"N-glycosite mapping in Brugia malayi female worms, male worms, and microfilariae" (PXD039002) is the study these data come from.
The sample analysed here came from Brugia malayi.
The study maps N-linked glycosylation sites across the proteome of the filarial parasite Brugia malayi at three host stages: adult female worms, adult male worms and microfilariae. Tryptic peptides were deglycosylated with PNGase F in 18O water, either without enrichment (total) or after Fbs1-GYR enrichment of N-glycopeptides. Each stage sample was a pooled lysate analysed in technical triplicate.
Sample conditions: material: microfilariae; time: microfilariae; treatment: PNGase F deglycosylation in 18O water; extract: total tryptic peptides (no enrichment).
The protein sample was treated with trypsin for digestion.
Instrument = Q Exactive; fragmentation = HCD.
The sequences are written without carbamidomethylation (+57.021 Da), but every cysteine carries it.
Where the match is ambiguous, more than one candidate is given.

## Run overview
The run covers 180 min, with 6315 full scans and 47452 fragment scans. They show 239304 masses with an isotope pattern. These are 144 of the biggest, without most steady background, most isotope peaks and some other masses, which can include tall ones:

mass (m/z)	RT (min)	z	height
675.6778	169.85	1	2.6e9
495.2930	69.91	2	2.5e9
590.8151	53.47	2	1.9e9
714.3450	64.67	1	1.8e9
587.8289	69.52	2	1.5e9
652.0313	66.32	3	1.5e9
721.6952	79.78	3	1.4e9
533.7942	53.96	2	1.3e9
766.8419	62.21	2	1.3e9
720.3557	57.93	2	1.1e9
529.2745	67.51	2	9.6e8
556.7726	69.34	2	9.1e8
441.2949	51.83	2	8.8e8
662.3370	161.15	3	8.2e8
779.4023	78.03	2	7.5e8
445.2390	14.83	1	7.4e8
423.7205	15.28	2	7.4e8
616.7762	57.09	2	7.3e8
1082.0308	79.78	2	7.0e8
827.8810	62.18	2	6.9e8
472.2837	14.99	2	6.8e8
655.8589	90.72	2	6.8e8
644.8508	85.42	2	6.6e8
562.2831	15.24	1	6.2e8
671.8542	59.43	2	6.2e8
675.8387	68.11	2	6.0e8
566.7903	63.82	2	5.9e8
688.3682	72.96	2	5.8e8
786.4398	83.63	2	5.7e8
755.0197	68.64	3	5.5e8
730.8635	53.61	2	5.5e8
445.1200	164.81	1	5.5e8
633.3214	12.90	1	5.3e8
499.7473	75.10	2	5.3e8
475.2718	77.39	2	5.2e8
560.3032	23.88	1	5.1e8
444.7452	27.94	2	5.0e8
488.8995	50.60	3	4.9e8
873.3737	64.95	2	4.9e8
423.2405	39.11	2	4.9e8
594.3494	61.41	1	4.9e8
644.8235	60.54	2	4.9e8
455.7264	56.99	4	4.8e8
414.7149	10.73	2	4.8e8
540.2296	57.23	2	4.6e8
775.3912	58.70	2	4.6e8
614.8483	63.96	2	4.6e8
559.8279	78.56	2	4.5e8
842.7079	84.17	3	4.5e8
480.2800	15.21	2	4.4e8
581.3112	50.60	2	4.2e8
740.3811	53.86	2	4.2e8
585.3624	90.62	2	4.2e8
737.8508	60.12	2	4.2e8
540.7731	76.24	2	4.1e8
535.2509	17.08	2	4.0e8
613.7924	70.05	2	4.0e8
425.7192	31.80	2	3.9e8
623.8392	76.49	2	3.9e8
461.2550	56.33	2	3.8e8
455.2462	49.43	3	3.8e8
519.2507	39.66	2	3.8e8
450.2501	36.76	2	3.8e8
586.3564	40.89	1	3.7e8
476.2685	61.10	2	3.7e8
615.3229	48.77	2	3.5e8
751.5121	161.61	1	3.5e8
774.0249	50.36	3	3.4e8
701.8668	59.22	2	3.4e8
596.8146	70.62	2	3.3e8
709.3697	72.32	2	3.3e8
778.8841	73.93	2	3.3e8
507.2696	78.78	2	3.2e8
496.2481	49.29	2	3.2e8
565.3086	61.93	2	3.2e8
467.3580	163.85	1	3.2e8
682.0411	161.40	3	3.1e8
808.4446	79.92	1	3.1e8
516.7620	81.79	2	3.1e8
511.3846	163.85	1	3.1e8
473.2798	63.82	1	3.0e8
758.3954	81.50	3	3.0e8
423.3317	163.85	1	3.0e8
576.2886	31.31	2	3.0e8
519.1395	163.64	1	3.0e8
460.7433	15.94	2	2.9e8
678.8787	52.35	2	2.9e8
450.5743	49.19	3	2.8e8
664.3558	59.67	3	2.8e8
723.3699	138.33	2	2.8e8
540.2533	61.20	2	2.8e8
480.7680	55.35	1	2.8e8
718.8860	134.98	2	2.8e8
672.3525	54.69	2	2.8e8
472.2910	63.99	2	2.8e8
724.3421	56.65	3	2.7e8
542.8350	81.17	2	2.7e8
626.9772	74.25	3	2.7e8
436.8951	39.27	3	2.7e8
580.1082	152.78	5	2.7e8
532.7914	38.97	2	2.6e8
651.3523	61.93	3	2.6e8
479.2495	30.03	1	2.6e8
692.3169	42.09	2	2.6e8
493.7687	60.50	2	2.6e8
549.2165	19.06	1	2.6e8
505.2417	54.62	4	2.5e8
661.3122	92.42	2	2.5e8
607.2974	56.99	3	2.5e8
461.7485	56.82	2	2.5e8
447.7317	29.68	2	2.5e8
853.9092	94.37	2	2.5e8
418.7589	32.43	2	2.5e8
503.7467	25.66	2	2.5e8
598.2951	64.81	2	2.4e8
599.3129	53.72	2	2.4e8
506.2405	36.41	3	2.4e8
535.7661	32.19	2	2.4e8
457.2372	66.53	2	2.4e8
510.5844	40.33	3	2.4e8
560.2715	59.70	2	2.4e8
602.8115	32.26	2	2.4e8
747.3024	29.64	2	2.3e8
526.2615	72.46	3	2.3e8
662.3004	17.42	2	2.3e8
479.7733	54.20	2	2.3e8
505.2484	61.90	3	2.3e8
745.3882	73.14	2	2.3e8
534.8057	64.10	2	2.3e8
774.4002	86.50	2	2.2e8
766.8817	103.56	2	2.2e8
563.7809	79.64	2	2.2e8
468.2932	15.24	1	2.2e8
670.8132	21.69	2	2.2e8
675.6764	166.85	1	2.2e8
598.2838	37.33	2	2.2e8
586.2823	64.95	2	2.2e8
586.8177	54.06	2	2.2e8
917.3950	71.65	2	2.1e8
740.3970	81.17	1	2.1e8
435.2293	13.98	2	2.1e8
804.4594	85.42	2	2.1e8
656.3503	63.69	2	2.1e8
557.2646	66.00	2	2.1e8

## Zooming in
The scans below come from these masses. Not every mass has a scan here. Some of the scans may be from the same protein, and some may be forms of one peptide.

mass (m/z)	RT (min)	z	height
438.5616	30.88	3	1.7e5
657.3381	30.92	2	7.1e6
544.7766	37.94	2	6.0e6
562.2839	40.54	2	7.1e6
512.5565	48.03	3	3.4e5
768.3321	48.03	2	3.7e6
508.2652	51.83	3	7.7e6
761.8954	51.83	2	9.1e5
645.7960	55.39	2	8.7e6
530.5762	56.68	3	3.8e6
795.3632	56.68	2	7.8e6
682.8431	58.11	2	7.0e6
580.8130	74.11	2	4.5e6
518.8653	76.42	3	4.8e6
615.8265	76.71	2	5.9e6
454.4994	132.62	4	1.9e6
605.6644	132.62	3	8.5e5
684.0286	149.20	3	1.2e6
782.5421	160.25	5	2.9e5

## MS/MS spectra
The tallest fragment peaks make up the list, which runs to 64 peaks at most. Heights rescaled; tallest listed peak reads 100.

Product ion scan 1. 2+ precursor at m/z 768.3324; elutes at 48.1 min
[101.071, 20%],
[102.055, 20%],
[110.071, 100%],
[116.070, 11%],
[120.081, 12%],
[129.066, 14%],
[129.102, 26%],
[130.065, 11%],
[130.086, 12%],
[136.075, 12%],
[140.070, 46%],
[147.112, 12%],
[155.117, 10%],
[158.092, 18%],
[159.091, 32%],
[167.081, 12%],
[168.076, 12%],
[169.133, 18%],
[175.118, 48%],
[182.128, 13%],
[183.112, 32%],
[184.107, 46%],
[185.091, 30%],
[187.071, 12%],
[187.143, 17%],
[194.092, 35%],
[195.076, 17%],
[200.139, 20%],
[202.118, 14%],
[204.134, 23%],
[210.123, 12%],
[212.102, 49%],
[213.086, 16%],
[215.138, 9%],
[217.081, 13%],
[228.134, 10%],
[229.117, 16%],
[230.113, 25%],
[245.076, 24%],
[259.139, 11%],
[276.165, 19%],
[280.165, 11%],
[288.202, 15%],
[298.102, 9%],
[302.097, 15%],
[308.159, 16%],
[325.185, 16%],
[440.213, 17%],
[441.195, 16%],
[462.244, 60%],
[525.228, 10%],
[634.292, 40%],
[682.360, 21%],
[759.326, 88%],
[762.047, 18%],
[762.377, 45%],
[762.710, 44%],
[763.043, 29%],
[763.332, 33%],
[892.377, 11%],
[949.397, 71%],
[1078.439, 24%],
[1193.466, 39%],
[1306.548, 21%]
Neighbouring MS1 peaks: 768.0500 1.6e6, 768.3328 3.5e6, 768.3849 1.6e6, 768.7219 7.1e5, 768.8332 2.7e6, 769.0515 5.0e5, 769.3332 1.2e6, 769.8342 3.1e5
Candidate: QTIDEGEEGDWTR, 99%
Labelled peaks: a1 = 101.071; imm E = 102.055; y1-NH3 = 158.092; imm W = 159.091; y1 = 175.118; internal EG = 187.071; internal TI-CO = 187.143; a2 = 202.118; b2-H2O = 212.102; b2-NH3 = 213.086; internal TI = 215.138; internal DE-CO = 217.081; internal ID = 229.117; b2 = 230.113; internal DE = 245.076; y2-NH3 = 259.139; y2 = 276.165; internal DEG = 302.097; b3-H2O = 325.185; b4-H2O = 440.213; b4-NH3 = 441.195; y3 = 462.244; y5 = 634.292; p-H2O²⁺ = 759.326; y6 = 763.332; y7 = 892.377; y8 = 949.397; y9 = 1078.439; y10 = 1193.466; y11 = 1306.548

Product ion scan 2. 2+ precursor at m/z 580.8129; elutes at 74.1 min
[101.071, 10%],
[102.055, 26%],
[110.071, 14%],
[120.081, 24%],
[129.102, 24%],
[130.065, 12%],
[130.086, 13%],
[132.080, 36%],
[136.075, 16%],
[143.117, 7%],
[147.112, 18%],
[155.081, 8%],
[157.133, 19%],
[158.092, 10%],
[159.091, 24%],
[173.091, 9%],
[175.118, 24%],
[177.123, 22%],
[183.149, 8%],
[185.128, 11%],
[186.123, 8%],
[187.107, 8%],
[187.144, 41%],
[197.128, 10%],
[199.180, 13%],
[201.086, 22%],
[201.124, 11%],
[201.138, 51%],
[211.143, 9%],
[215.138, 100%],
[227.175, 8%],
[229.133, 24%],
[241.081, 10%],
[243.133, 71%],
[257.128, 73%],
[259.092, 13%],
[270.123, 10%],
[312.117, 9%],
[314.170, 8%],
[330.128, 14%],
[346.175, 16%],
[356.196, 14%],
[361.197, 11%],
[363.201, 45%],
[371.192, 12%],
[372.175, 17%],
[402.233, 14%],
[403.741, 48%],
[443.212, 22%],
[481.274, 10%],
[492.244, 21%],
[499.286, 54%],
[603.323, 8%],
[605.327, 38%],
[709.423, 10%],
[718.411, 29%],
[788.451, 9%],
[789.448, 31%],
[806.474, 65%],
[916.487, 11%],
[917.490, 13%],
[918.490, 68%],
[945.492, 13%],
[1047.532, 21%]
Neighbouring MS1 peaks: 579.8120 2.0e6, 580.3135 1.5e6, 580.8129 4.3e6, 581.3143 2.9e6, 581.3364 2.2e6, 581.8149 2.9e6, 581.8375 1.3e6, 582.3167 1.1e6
Candidate: IEEAIIEWR via the M+2 peak, 90%
Labelled peaks: imm E = 102.055; y1-NH3 = 158.092; imm W = 159.091; y1 = 175.118; a2 = 215.138; b2 = 243.133; internal EEA-H2O = 312.117; internal EAI = 314.170; internal EEA = 330.128; y2 = 361.197; b3 = 372.175; b4 = 443.212; y4 = 603.323; y7 = 916.487; y7 iso1 = 917.490; y7 iso2 = 918.490

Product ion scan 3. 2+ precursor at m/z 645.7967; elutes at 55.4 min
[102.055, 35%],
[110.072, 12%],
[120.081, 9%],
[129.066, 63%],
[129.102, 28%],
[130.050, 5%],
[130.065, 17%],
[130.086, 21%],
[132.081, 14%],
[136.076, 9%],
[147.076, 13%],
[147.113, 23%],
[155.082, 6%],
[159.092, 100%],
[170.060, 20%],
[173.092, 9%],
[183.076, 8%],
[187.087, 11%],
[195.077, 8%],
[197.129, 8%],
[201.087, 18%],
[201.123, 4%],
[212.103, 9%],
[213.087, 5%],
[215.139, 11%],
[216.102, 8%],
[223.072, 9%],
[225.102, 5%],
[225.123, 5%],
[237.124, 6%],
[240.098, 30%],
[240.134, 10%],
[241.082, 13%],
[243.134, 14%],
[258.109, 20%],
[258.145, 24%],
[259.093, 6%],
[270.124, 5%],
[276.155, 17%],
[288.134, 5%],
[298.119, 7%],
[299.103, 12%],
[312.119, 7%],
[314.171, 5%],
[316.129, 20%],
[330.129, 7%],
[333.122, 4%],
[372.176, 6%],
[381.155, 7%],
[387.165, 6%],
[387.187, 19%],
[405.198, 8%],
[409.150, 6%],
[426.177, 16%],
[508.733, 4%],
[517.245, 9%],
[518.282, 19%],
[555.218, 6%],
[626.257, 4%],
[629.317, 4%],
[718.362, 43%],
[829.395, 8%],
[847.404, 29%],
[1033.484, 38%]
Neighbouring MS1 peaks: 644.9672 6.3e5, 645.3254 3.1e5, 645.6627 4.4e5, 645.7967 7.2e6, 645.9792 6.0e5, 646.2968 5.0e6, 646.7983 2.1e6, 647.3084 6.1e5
Candidate: EQWEAELEEK, 99%
Labelled peaks: a1 = 102.055; y1-H2O = 129.102; y1-NH3 = 130.086; y1 = 147.113; imm W = 159.092; internal EA-CO = 173.092; internal EA-H2O = 183.076; internal EA = 201.087; internal EL-CO = 215.139; internal EL-H2O = 225.123; b2-H2O = 240.098; b2-NH3 = 241.082; internal EL = 243.134; b2 = 258.109; y2-H2O = 258.145; internal EE = 259.093; y2 = 276.155; internal WE-CO = 288.134; internal WE-H2O = 298.119; internal EAE-H2O = 312.119; internal AEL = 314.171; internal WE = 316.129; internal EAE = 330.129; internal ELE = 372.176; internal WEA = 387.165; y3-H2O = 387.187; y3 = 405.198; b3-H2O = 426.177; y8-NH3²⁺ = 508.733; y8²⁺ = 517.245; y4 = 518.282; b4-H2O = 555.218; b5-H2O = 626.257; y5-H2O = 629.317; y6 = 718.362; y7-H2O = 829.395; y7 = 847.404; y8 = 1033.484

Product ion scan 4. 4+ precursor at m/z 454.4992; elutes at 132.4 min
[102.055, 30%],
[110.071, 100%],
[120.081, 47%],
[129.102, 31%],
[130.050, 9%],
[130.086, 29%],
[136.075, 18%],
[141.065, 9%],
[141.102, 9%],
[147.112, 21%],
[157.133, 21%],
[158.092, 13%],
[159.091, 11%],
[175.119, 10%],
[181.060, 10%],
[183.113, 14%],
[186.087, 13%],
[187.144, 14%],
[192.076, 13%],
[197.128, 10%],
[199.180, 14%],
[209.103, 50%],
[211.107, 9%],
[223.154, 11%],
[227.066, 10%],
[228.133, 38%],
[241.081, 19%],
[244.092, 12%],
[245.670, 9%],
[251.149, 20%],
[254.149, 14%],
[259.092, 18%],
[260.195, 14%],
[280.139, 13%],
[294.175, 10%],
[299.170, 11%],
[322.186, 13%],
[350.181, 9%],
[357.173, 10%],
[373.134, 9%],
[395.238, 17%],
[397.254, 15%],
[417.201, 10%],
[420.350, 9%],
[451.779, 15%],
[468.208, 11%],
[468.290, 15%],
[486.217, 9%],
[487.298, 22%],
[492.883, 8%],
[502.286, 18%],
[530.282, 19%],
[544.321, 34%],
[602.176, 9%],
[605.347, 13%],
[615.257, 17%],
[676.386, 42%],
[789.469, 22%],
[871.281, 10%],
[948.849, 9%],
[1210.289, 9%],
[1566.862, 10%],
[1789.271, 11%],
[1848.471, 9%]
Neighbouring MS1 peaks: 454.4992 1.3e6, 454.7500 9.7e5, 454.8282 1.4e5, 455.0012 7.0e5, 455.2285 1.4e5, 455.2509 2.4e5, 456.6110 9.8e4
Candidate: LNEEELNALIAHAHLK, 99%
Labelled peaks: imm E = 102.055; imm H = 110.071; y1-H2O = 129.102; y1-NH3 = 130.086; y1 = 147.112; internal NA-CO = 158.092; internal NA = 186.087; internal AH = 209.103; b2-NH3 = 211.107; internal HL-CO = 223.154; b2 = 228.133; internal EE-H2O = 241.081; internal NE = 244.092; internal HL = 251.149; internal EE = 259.092; y2 = 260.195; internal AHA = 280.139; internal LNA = 299.170; internal IAH = 322.186; b3 = 357.173; internal NEE = 373.134; y7²⁺ = 395.238; y3 = 397.254; internal AHAH = 417.201; y8²⁺ = 451.779; b4-H2O = 468.208; y4 = 468.290; b4 = 486.217; y9²⁺ = 487.298; y10²⁺ = 544.321; y5 = 605.347; b5 = 615.257; y6 = 676.386; y7 = 789.469

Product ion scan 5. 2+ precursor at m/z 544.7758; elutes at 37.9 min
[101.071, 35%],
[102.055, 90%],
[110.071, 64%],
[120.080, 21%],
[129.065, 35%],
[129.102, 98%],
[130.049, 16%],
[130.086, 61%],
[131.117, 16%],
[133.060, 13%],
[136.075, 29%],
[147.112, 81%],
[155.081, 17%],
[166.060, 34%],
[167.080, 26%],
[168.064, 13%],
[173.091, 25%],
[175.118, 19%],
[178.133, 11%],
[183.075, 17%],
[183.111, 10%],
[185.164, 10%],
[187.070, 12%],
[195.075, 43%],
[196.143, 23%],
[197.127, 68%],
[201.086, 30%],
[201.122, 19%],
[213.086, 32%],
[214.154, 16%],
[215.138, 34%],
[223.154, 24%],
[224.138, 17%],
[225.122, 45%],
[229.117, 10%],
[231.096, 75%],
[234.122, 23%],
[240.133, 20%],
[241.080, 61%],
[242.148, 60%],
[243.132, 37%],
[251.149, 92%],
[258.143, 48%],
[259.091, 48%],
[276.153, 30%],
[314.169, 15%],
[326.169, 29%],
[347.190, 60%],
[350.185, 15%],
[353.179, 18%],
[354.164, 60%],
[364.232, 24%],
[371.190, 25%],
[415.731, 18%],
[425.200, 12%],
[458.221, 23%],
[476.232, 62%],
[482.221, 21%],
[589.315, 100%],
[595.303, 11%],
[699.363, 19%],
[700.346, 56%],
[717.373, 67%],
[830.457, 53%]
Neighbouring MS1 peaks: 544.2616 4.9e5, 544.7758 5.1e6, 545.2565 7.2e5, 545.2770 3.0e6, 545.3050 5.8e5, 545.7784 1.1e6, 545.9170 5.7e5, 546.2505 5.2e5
Candidate: EEIQLEAEK, 99%
Labelled peaks: imm Q = 101.071; a1 = 102.055; y1-H2O = 129.102; y1-NH3 = 130.086; y1 = 147.112; internal EA-CO = 173.091; internal EA-H2O = 183.075; internal EA = 201.086; internal IQ-CO = 214.154; internal EI-CO = 215.138; internal EI-H2O = 225.122; a2 = 231.096; b2-H2O = 241.080; internal IQ = 242.148; internal EI = 243.132; y2-H2O = 258.143; b2 = 259.091; y2 = 276.153; internal LEA = 314.169; y3 = 347.190; y6-H2O²⁺ = 350.185; internal EIQ-H2O = 353.179; b3-H2O = 354.164; internal EIQ = 371.190; y7²⁺ = 415.731; y4-H2O = 458.221; y4 = 476.232; b4-H2O = 482.221; y5 = 589.315; b5-H2O = 595.303; y6-H2O = 699.363; y6-NH3 = 700.346; y6 = 717.373; y7 = 830.457

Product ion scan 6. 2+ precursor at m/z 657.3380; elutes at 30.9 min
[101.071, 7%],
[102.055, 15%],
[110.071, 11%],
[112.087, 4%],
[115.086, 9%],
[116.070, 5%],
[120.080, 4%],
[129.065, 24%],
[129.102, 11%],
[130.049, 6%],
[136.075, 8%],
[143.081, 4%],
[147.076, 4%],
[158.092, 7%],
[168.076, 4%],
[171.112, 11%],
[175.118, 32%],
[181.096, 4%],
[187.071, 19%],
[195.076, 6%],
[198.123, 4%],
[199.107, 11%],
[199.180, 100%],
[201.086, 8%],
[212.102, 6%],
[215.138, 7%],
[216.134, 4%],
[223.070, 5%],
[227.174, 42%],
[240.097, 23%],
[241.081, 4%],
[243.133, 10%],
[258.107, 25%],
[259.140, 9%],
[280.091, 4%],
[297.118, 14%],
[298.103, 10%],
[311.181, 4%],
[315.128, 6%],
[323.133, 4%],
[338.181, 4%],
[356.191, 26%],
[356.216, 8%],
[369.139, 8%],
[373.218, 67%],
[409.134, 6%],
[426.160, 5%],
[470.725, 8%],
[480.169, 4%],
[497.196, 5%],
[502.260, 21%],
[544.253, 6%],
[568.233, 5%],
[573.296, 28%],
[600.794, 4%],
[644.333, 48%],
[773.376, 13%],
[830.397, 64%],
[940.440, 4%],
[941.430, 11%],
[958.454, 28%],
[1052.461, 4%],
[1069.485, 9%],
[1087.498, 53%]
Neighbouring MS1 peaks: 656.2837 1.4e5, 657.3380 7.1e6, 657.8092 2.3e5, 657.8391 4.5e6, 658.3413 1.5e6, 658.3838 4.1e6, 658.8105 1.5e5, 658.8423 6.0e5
Candidate: IIEQGEAAEPTR, 99%
Labelled peaks: imm Q = 101.071; imm E = 102.055; imm R-NH3 = 112.087; internal AA-CO = 115.086; internal AA = 143.081; y1-NH3 = 158.092; internal PT-CO = 171.112; y1 = 175.118; internal PT-H2O = 181.096; internal GE = 187.071; internal PT = 199.107; a2 = 199.180; internal EA = 201.086; internal IE-CO = 215.138; b2 = 227.174; internal EQ-H2O = 240.097; internal IE = 243.133; internal EQ = 258.107; y2-NH3 = 259.140; internal EQG-H2O = 297.118; internal EQG = 315.128; y3-NH3 = 356.191; b3 = 356.216; y3 = 373.218; y9-H2O²⁺ = 470.725; y4 = 502.260; y10²⁺ = 544.253; y5 = 573.296; y11²⁺ = 600.794; y6 = 644.333; y7 = 773.376; y8 = 830.397; y9-H2O = 940.440; y9-NH3 = 941.430; y9 = 958.454; y10-H2O = 1069.485; y10 = 1087.498

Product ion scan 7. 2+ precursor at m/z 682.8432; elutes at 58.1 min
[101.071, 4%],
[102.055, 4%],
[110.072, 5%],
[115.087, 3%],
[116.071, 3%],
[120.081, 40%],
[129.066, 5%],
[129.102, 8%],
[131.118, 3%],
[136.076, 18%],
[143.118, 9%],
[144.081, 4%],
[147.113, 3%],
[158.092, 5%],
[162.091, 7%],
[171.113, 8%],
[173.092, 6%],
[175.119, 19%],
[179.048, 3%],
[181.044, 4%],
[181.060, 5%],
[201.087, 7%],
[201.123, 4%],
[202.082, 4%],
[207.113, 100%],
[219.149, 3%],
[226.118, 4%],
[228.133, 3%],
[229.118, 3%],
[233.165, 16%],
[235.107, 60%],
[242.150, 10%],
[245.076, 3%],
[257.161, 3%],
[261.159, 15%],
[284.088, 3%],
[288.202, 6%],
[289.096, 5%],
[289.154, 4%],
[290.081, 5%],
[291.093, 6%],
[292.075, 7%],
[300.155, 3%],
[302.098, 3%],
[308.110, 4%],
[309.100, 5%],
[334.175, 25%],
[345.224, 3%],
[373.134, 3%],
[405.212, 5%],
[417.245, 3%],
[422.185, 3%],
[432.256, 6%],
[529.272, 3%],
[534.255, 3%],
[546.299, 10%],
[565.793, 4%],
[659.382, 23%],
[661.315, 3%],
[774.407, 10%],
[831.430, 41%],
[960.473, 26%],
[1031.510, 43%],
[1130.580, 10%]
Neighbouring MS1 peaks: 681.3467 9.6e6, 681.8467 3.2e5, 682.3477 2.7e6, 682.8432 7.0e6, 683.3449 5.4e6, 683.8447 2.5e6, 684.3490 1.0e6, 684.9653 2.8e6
Candidate: SFVAEGDLNSAVR, 99%
Labelled peaks: imm E = 102.055; imm F = 120.081; internal VA-CO = 143.118; y1-NH3 = 158.092; internal VA = 171.113; internal AE-CO = 173.092; y1 = 175.119; internal AE = 201.087; internal DL-CO = 201.123; internal NS = 202.082; a2 = 207.113; internal LN = 228.133; internal DL = 229.118; b2 = 235.107; y2-NH3 = 257.161; internal EGD-H2O = 284.088; internal VAE = 300.155; internal EGD = 302.098; b3 = 334.175; y3 = 345.224; internal AEGD = 373.134; b4 = 405.212; y4 = 432.256; y5-NH3 = 529.272; b5 = 534.255; y5 = 546.299; y11²⁺ = 565.793; y6 = 659.382; y7 = 774.407; y8 = 831.430; y9 = 960.473; y10 = 1031.510; y11 = 1130.580

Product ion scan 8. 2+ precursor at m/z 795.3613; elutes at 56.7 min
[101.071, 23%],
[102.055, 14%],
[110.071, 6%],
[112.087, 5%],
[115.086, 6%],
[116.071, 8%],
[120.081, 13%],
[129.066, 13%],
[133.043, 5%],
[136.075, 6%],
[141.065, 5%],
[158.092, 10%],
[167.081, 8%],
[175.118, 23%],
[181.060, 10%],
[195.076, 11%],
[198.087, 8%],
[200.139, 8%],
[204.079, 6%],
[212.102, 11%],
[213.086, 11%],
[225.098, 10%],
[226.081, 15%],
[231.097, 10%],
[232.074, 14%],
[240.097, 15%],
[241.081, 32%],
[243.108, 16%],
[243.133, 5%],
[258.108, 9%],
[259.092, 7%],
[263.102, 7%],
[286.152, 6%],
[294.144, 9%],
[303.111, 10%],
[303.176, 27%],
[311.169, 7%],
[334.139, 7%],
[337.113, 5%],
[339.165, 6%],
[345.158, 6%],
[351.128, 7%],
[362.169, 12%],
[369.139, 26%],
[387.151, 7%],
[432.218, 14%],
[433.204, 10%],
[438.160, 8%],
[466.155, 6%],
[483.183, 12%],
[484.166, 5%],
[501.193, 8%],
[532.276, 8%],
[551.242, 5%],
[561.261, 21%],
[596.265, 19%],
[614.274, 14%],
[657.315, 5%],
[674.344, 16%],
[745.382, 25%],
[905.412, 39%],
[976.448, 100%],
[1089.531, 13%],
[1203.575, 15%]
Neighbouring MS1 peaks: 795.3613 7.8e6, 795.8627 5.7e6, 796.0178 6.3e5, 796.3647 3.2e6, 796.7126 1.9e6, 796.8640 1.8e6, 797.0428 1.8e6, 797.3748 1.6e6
Candidate: EEQNIACALEEQR, 99%
Labelled peaks: imm Q = 101.071; a1 = 102.055; imm R-NH3 = 112.087; imm C(cam) = 133.043; y1-NH3 = 158.092; y1 = 175.118; internal AC-CO = 204.079; a2 = 231.097; internal AC = 232.074; internal EQ-H2O = 240.097; b2-H2O = 241.081; internal QN = 243.108; internal LE = 243.133; internal EQ = 258.108; b2 = 259.092; y2-NH3 = 286.152; internal ACA = 303.111; y2 = 303.176; internal IAC = 345.158; b3-H2O = 369.139; b3 = 387.151; y3 = 432.218; b4-H2O = 483.183; b4-NH3 = 484.166; b4 = 501.193; y4 = 561.261; b5-H2O = 596.265; b5 = 614.274; y5-NH3 = 657.315; y5 = 674.344; y6 = 745.382; y7 = 905.412; y8 = 976.448; y9 = 1089.531; y10 = 1203.575

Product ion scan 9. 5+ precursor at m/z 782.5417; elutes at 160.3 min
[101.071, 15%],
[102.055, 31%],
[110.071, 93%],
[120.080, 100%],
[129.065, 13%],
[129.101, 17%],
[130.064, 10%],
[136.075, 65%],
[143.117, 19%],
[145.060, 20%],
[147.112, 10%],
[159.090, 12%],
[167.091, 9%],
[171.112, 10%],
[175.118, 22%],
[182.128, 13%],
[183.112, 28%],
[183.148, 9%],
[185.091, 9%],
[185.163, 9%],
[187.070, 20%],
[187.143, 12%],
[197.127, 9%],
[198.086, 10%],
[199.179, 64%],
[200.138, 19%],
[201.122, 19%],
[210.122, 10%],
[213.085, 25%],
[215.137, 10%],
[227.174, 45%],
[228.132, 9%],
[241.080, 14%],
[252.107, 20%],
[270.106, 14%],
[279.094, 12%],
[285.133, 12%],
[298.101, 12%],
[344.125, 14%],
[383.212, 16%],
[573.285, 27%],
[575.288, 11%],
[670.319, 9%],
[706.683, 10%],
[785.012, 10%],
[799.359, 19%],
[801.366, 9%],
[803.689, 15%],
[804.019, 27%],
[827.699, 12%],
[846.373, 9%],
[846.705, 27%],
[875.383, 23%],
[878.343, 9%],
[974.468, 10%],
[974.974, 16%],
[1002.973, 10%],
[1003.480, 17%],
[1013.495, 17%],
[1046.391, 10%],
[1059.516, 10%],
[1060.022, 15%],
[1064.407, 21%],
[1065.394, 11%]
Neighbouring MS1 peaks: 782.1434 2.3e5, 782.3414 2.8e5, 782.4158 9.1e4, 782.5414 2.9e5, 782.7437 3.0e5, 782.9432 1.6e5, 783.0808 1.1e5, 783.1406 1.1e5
Candidate: no confident match

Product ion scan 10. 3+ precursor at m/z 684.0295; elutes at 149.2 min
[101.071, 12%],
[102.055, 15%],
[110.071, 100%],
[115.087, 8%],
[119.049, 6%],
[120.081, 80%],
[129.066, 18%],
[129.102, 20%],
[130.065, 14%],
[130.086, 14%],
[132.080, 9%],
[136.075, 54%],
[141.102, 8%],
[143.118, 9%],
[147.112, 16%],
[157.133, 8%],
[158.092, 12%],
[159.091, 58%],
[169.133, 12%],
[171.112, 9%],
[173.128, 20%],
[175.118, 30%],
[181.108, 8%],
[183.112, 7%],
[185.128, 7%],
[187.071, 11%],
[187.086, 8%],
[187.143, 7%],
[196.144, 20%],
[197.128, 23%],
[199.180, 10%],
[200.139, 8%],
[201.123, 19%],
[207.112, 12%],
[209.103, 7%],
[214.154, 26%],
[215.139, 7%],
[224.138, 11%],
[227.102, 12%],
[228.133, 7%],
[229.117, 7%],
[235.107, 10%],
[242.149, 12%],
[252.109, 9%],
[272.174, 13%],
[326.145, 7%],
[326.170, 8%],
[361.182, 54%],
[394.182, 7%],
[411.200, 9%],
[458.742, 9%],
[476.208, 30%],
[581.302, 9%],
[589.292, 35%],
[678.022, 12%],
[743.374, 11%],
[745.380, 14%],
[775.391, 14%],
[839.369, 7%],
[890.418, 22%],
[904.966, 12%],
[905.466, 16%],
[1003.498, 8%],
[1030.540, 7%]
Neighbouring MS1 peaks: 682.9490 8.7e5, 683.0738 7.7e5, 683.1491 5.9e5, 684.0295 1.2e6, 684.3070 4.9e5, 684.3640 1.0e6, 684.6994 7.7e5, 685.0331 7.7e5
Candidate: QIWIAAHNLIDSVIN(deam)GER, 90%
Labelled peaks: a1 = 101.071; imm E = 102.055; imm H = 110.071; internal IA-CO = 157.133; y1-NH3 = 158.092; imm W = 159.091; y1 = 175.118; internal AH-CO = 181.108; internal IA = 185.128; internal GE = 187.071; internal NL-CO = 200.139; internal ID-CO = 201.123; internal AH = 209.103; a2 = 214.154; b2-H2O = 224.138; internal NL = 228.133; internal ID = 229.117; b2 = 242.149; internal HN = 252.109; y3 = 361.182; internal AAHN = 394.182; b3-NH3 = 411.200; b8-H2O²⁺ = 458.742; y4 = 476.208; y5 = 589.292; p-H2O³⁺ = 678.022; y7 = 775.391; y8 = 890.418; y16²⁺ = 904.966; y16²⁺ iso1 = 905.466; y9 = 1003.498; b9-NH3 = 1030.540

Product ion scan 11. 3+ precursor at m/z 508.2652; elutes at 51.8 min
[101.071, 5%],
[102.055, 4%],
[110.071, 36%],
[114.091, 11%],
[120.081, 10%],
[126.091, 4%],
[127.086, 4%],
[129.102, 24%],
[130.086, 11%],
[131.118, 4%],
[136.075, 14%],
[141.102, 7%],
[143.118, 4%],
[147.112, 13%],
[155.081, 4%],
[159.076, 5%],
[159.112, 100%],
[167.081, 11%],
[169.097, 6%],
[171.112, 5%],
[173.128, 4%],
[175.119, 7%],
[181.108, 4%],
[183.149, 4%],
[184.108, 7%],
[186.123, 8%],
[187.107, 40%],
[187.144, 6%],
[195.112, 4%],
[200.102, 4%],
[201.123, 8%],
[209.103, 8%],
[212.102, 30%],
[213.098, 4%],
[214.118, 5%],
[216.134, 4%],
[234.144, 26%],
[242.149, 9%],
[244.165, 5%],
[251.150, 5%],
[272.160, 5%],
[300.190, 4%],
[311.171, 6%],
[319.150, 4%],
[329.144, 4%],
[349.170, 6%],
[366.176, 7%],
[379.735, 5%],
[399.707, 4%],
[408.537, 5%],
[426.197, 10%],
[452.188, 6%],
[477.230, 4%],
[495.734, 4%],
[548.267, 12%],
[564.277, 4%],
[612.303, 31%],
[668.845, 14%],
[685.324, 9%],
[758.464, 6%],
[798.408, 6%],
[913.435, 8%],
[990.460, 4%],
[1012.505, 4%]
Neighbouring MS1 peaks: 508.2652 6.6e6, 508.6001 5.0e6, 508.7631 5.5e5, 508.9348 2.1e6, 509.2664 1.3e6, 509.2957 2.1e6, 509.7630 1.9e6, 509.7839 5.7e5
Candidate: SVLPNVDIHAQDSK, 99%
Labelled peaks: imm Q = 101.071; imm H = 110.071; y1-H2O = 129.102; y1-NH3 = 130.086; y1 = 147.112; a2 = 159.112; b2-H2O = 169.097; internal HA-CO = 181.108; internal PN-CO = 184.108; internal NV-CO = 186.123; b2 = 187.107; internal AQ = 200.102; internal HA = 209.103; internal PN = 212.102; internal NV = 214.118; y2-H2O = 216.134; y2 = 234.144; internal IH = 251.150; b3 = 300.190; internal PNV = 311.171; internal NVD = 329.144; y3 = 349.170; internal DIH = 366.176; y7²⁺ = 399.707; y11³⁺ = 408.537; internal PNVD = 426.197; internal HAQD = 452.188; y4 = 477.230; y5 = 548.267; y11²⁺ = 612.303; y12²⁺ = 668.845; y6 = 685.324; y7 = 798.408; y8 = 913.435; y9 = 1012.505

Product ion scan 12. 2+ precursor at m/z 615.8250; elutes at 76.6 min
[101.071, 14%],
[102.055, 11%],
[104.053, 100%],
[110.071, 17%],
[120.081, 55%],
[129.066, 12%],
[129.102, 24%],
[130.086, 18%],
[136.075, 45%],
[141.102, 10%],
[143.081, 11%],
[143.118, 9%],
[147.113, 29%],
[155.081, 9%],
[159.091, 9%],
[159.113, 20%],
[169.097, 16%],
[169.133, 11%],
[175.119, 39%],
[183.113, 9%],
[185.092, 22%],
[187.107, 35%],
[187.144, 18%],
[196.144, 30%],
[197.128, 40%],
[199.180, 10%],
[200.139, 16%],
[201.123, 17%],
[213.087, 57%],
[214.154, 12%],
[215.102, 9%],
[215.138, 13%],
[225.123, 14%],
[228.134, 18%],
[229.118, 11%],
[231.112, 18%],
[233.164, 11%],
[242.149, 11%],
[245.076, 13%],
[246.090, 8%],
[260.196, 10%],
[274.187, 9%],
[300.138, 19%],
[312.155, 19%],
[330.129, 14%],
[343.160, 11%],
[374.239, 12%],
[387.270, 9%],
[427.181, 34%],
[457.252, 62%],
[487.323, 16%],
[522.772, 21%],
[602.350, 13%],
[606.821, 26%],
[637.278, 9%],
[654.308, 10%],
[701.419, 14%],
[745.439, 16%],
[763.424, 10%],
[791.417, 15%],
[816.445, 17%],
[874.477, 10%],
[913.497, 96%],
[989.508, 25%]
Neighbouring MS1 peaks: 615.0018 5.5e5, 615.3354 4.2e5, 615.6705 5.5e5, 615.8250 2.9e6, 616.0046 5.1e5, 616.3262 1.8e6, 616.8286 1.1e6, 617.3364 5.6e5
Candidate: QLDEMNLLVR, 90%
Labelled peaks: a1 = 101.071; imm E = 102.055; imm M = 104.053; y1 = 175.119; a2 = 214.154; b2-NH3 = 225.123; b2 = 242.149; y2 = 274.187; y3 = 387.270; p-H2O²⁺ = 606.821; y6 = 745.439; y7 = 874.477; y8 = 989.508

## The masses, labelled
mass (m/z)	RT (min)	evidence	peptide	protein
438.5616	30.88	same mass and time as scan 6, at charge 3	IIEQGEAAEPTR	Bma-immt-1
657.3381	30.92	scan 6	IIEQGEAAEPTR	Bma-immt-1
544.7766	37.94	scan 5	EEIQLEAEK	Bma-immt-1
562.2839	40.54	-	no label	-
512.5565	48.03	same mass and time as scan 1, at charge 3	QTIDEGEEGDWTR	Bma-immt-1
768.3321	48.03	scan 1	QTIDEGEEGDWTR	Bma-immt-1
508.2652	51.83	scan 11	SVLPNVDIHAQDSK	Bma-immt-1
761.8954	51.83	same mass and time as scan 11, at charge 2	SVLPNVDIHAQDSK	Bma-immt-1
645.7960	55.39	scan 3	EQWEAELEEK	Bma-immt-1
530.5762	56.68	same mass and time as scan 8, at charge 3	EEQNIACALEEQR	Bma-immt-1
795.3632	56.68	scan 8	EEQNIACALEEQR	Bma-immt-1
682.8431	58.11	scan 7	SFVAEGDLNSAVR	Bma-immt-1
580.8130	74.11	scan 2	IEEAIIEWR via the M+2 peak	Bma-immt-1
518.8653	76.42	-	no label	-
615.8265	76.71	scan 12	QLDEMNLLVR	Bma-immt-1
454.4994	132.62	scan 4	LNEEELNALIAHAHLK	Bma-immt-1
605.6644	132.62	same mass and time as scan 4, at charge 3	LNEEELNALIAHAHLK	Bma-immt-1
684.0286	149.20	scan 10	QIWIAAHNLIDSVIN(deam)GER	Bma-immt-1
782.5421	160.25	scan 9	no label	-

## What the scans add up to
- Scans 1, 2, 3, 4, 5, 6, 7, 8, 10, 11 and 12: 11 peptides of MICOS complex subunit MIC60 (Bma-immt-1, A0A4E9EU79). These scans cover residues 197-209, 241-252, 270-279, 308-337, 352-364, 384-392, 399-408, 439-447, 483-500 and 617-629 of its 675 residues.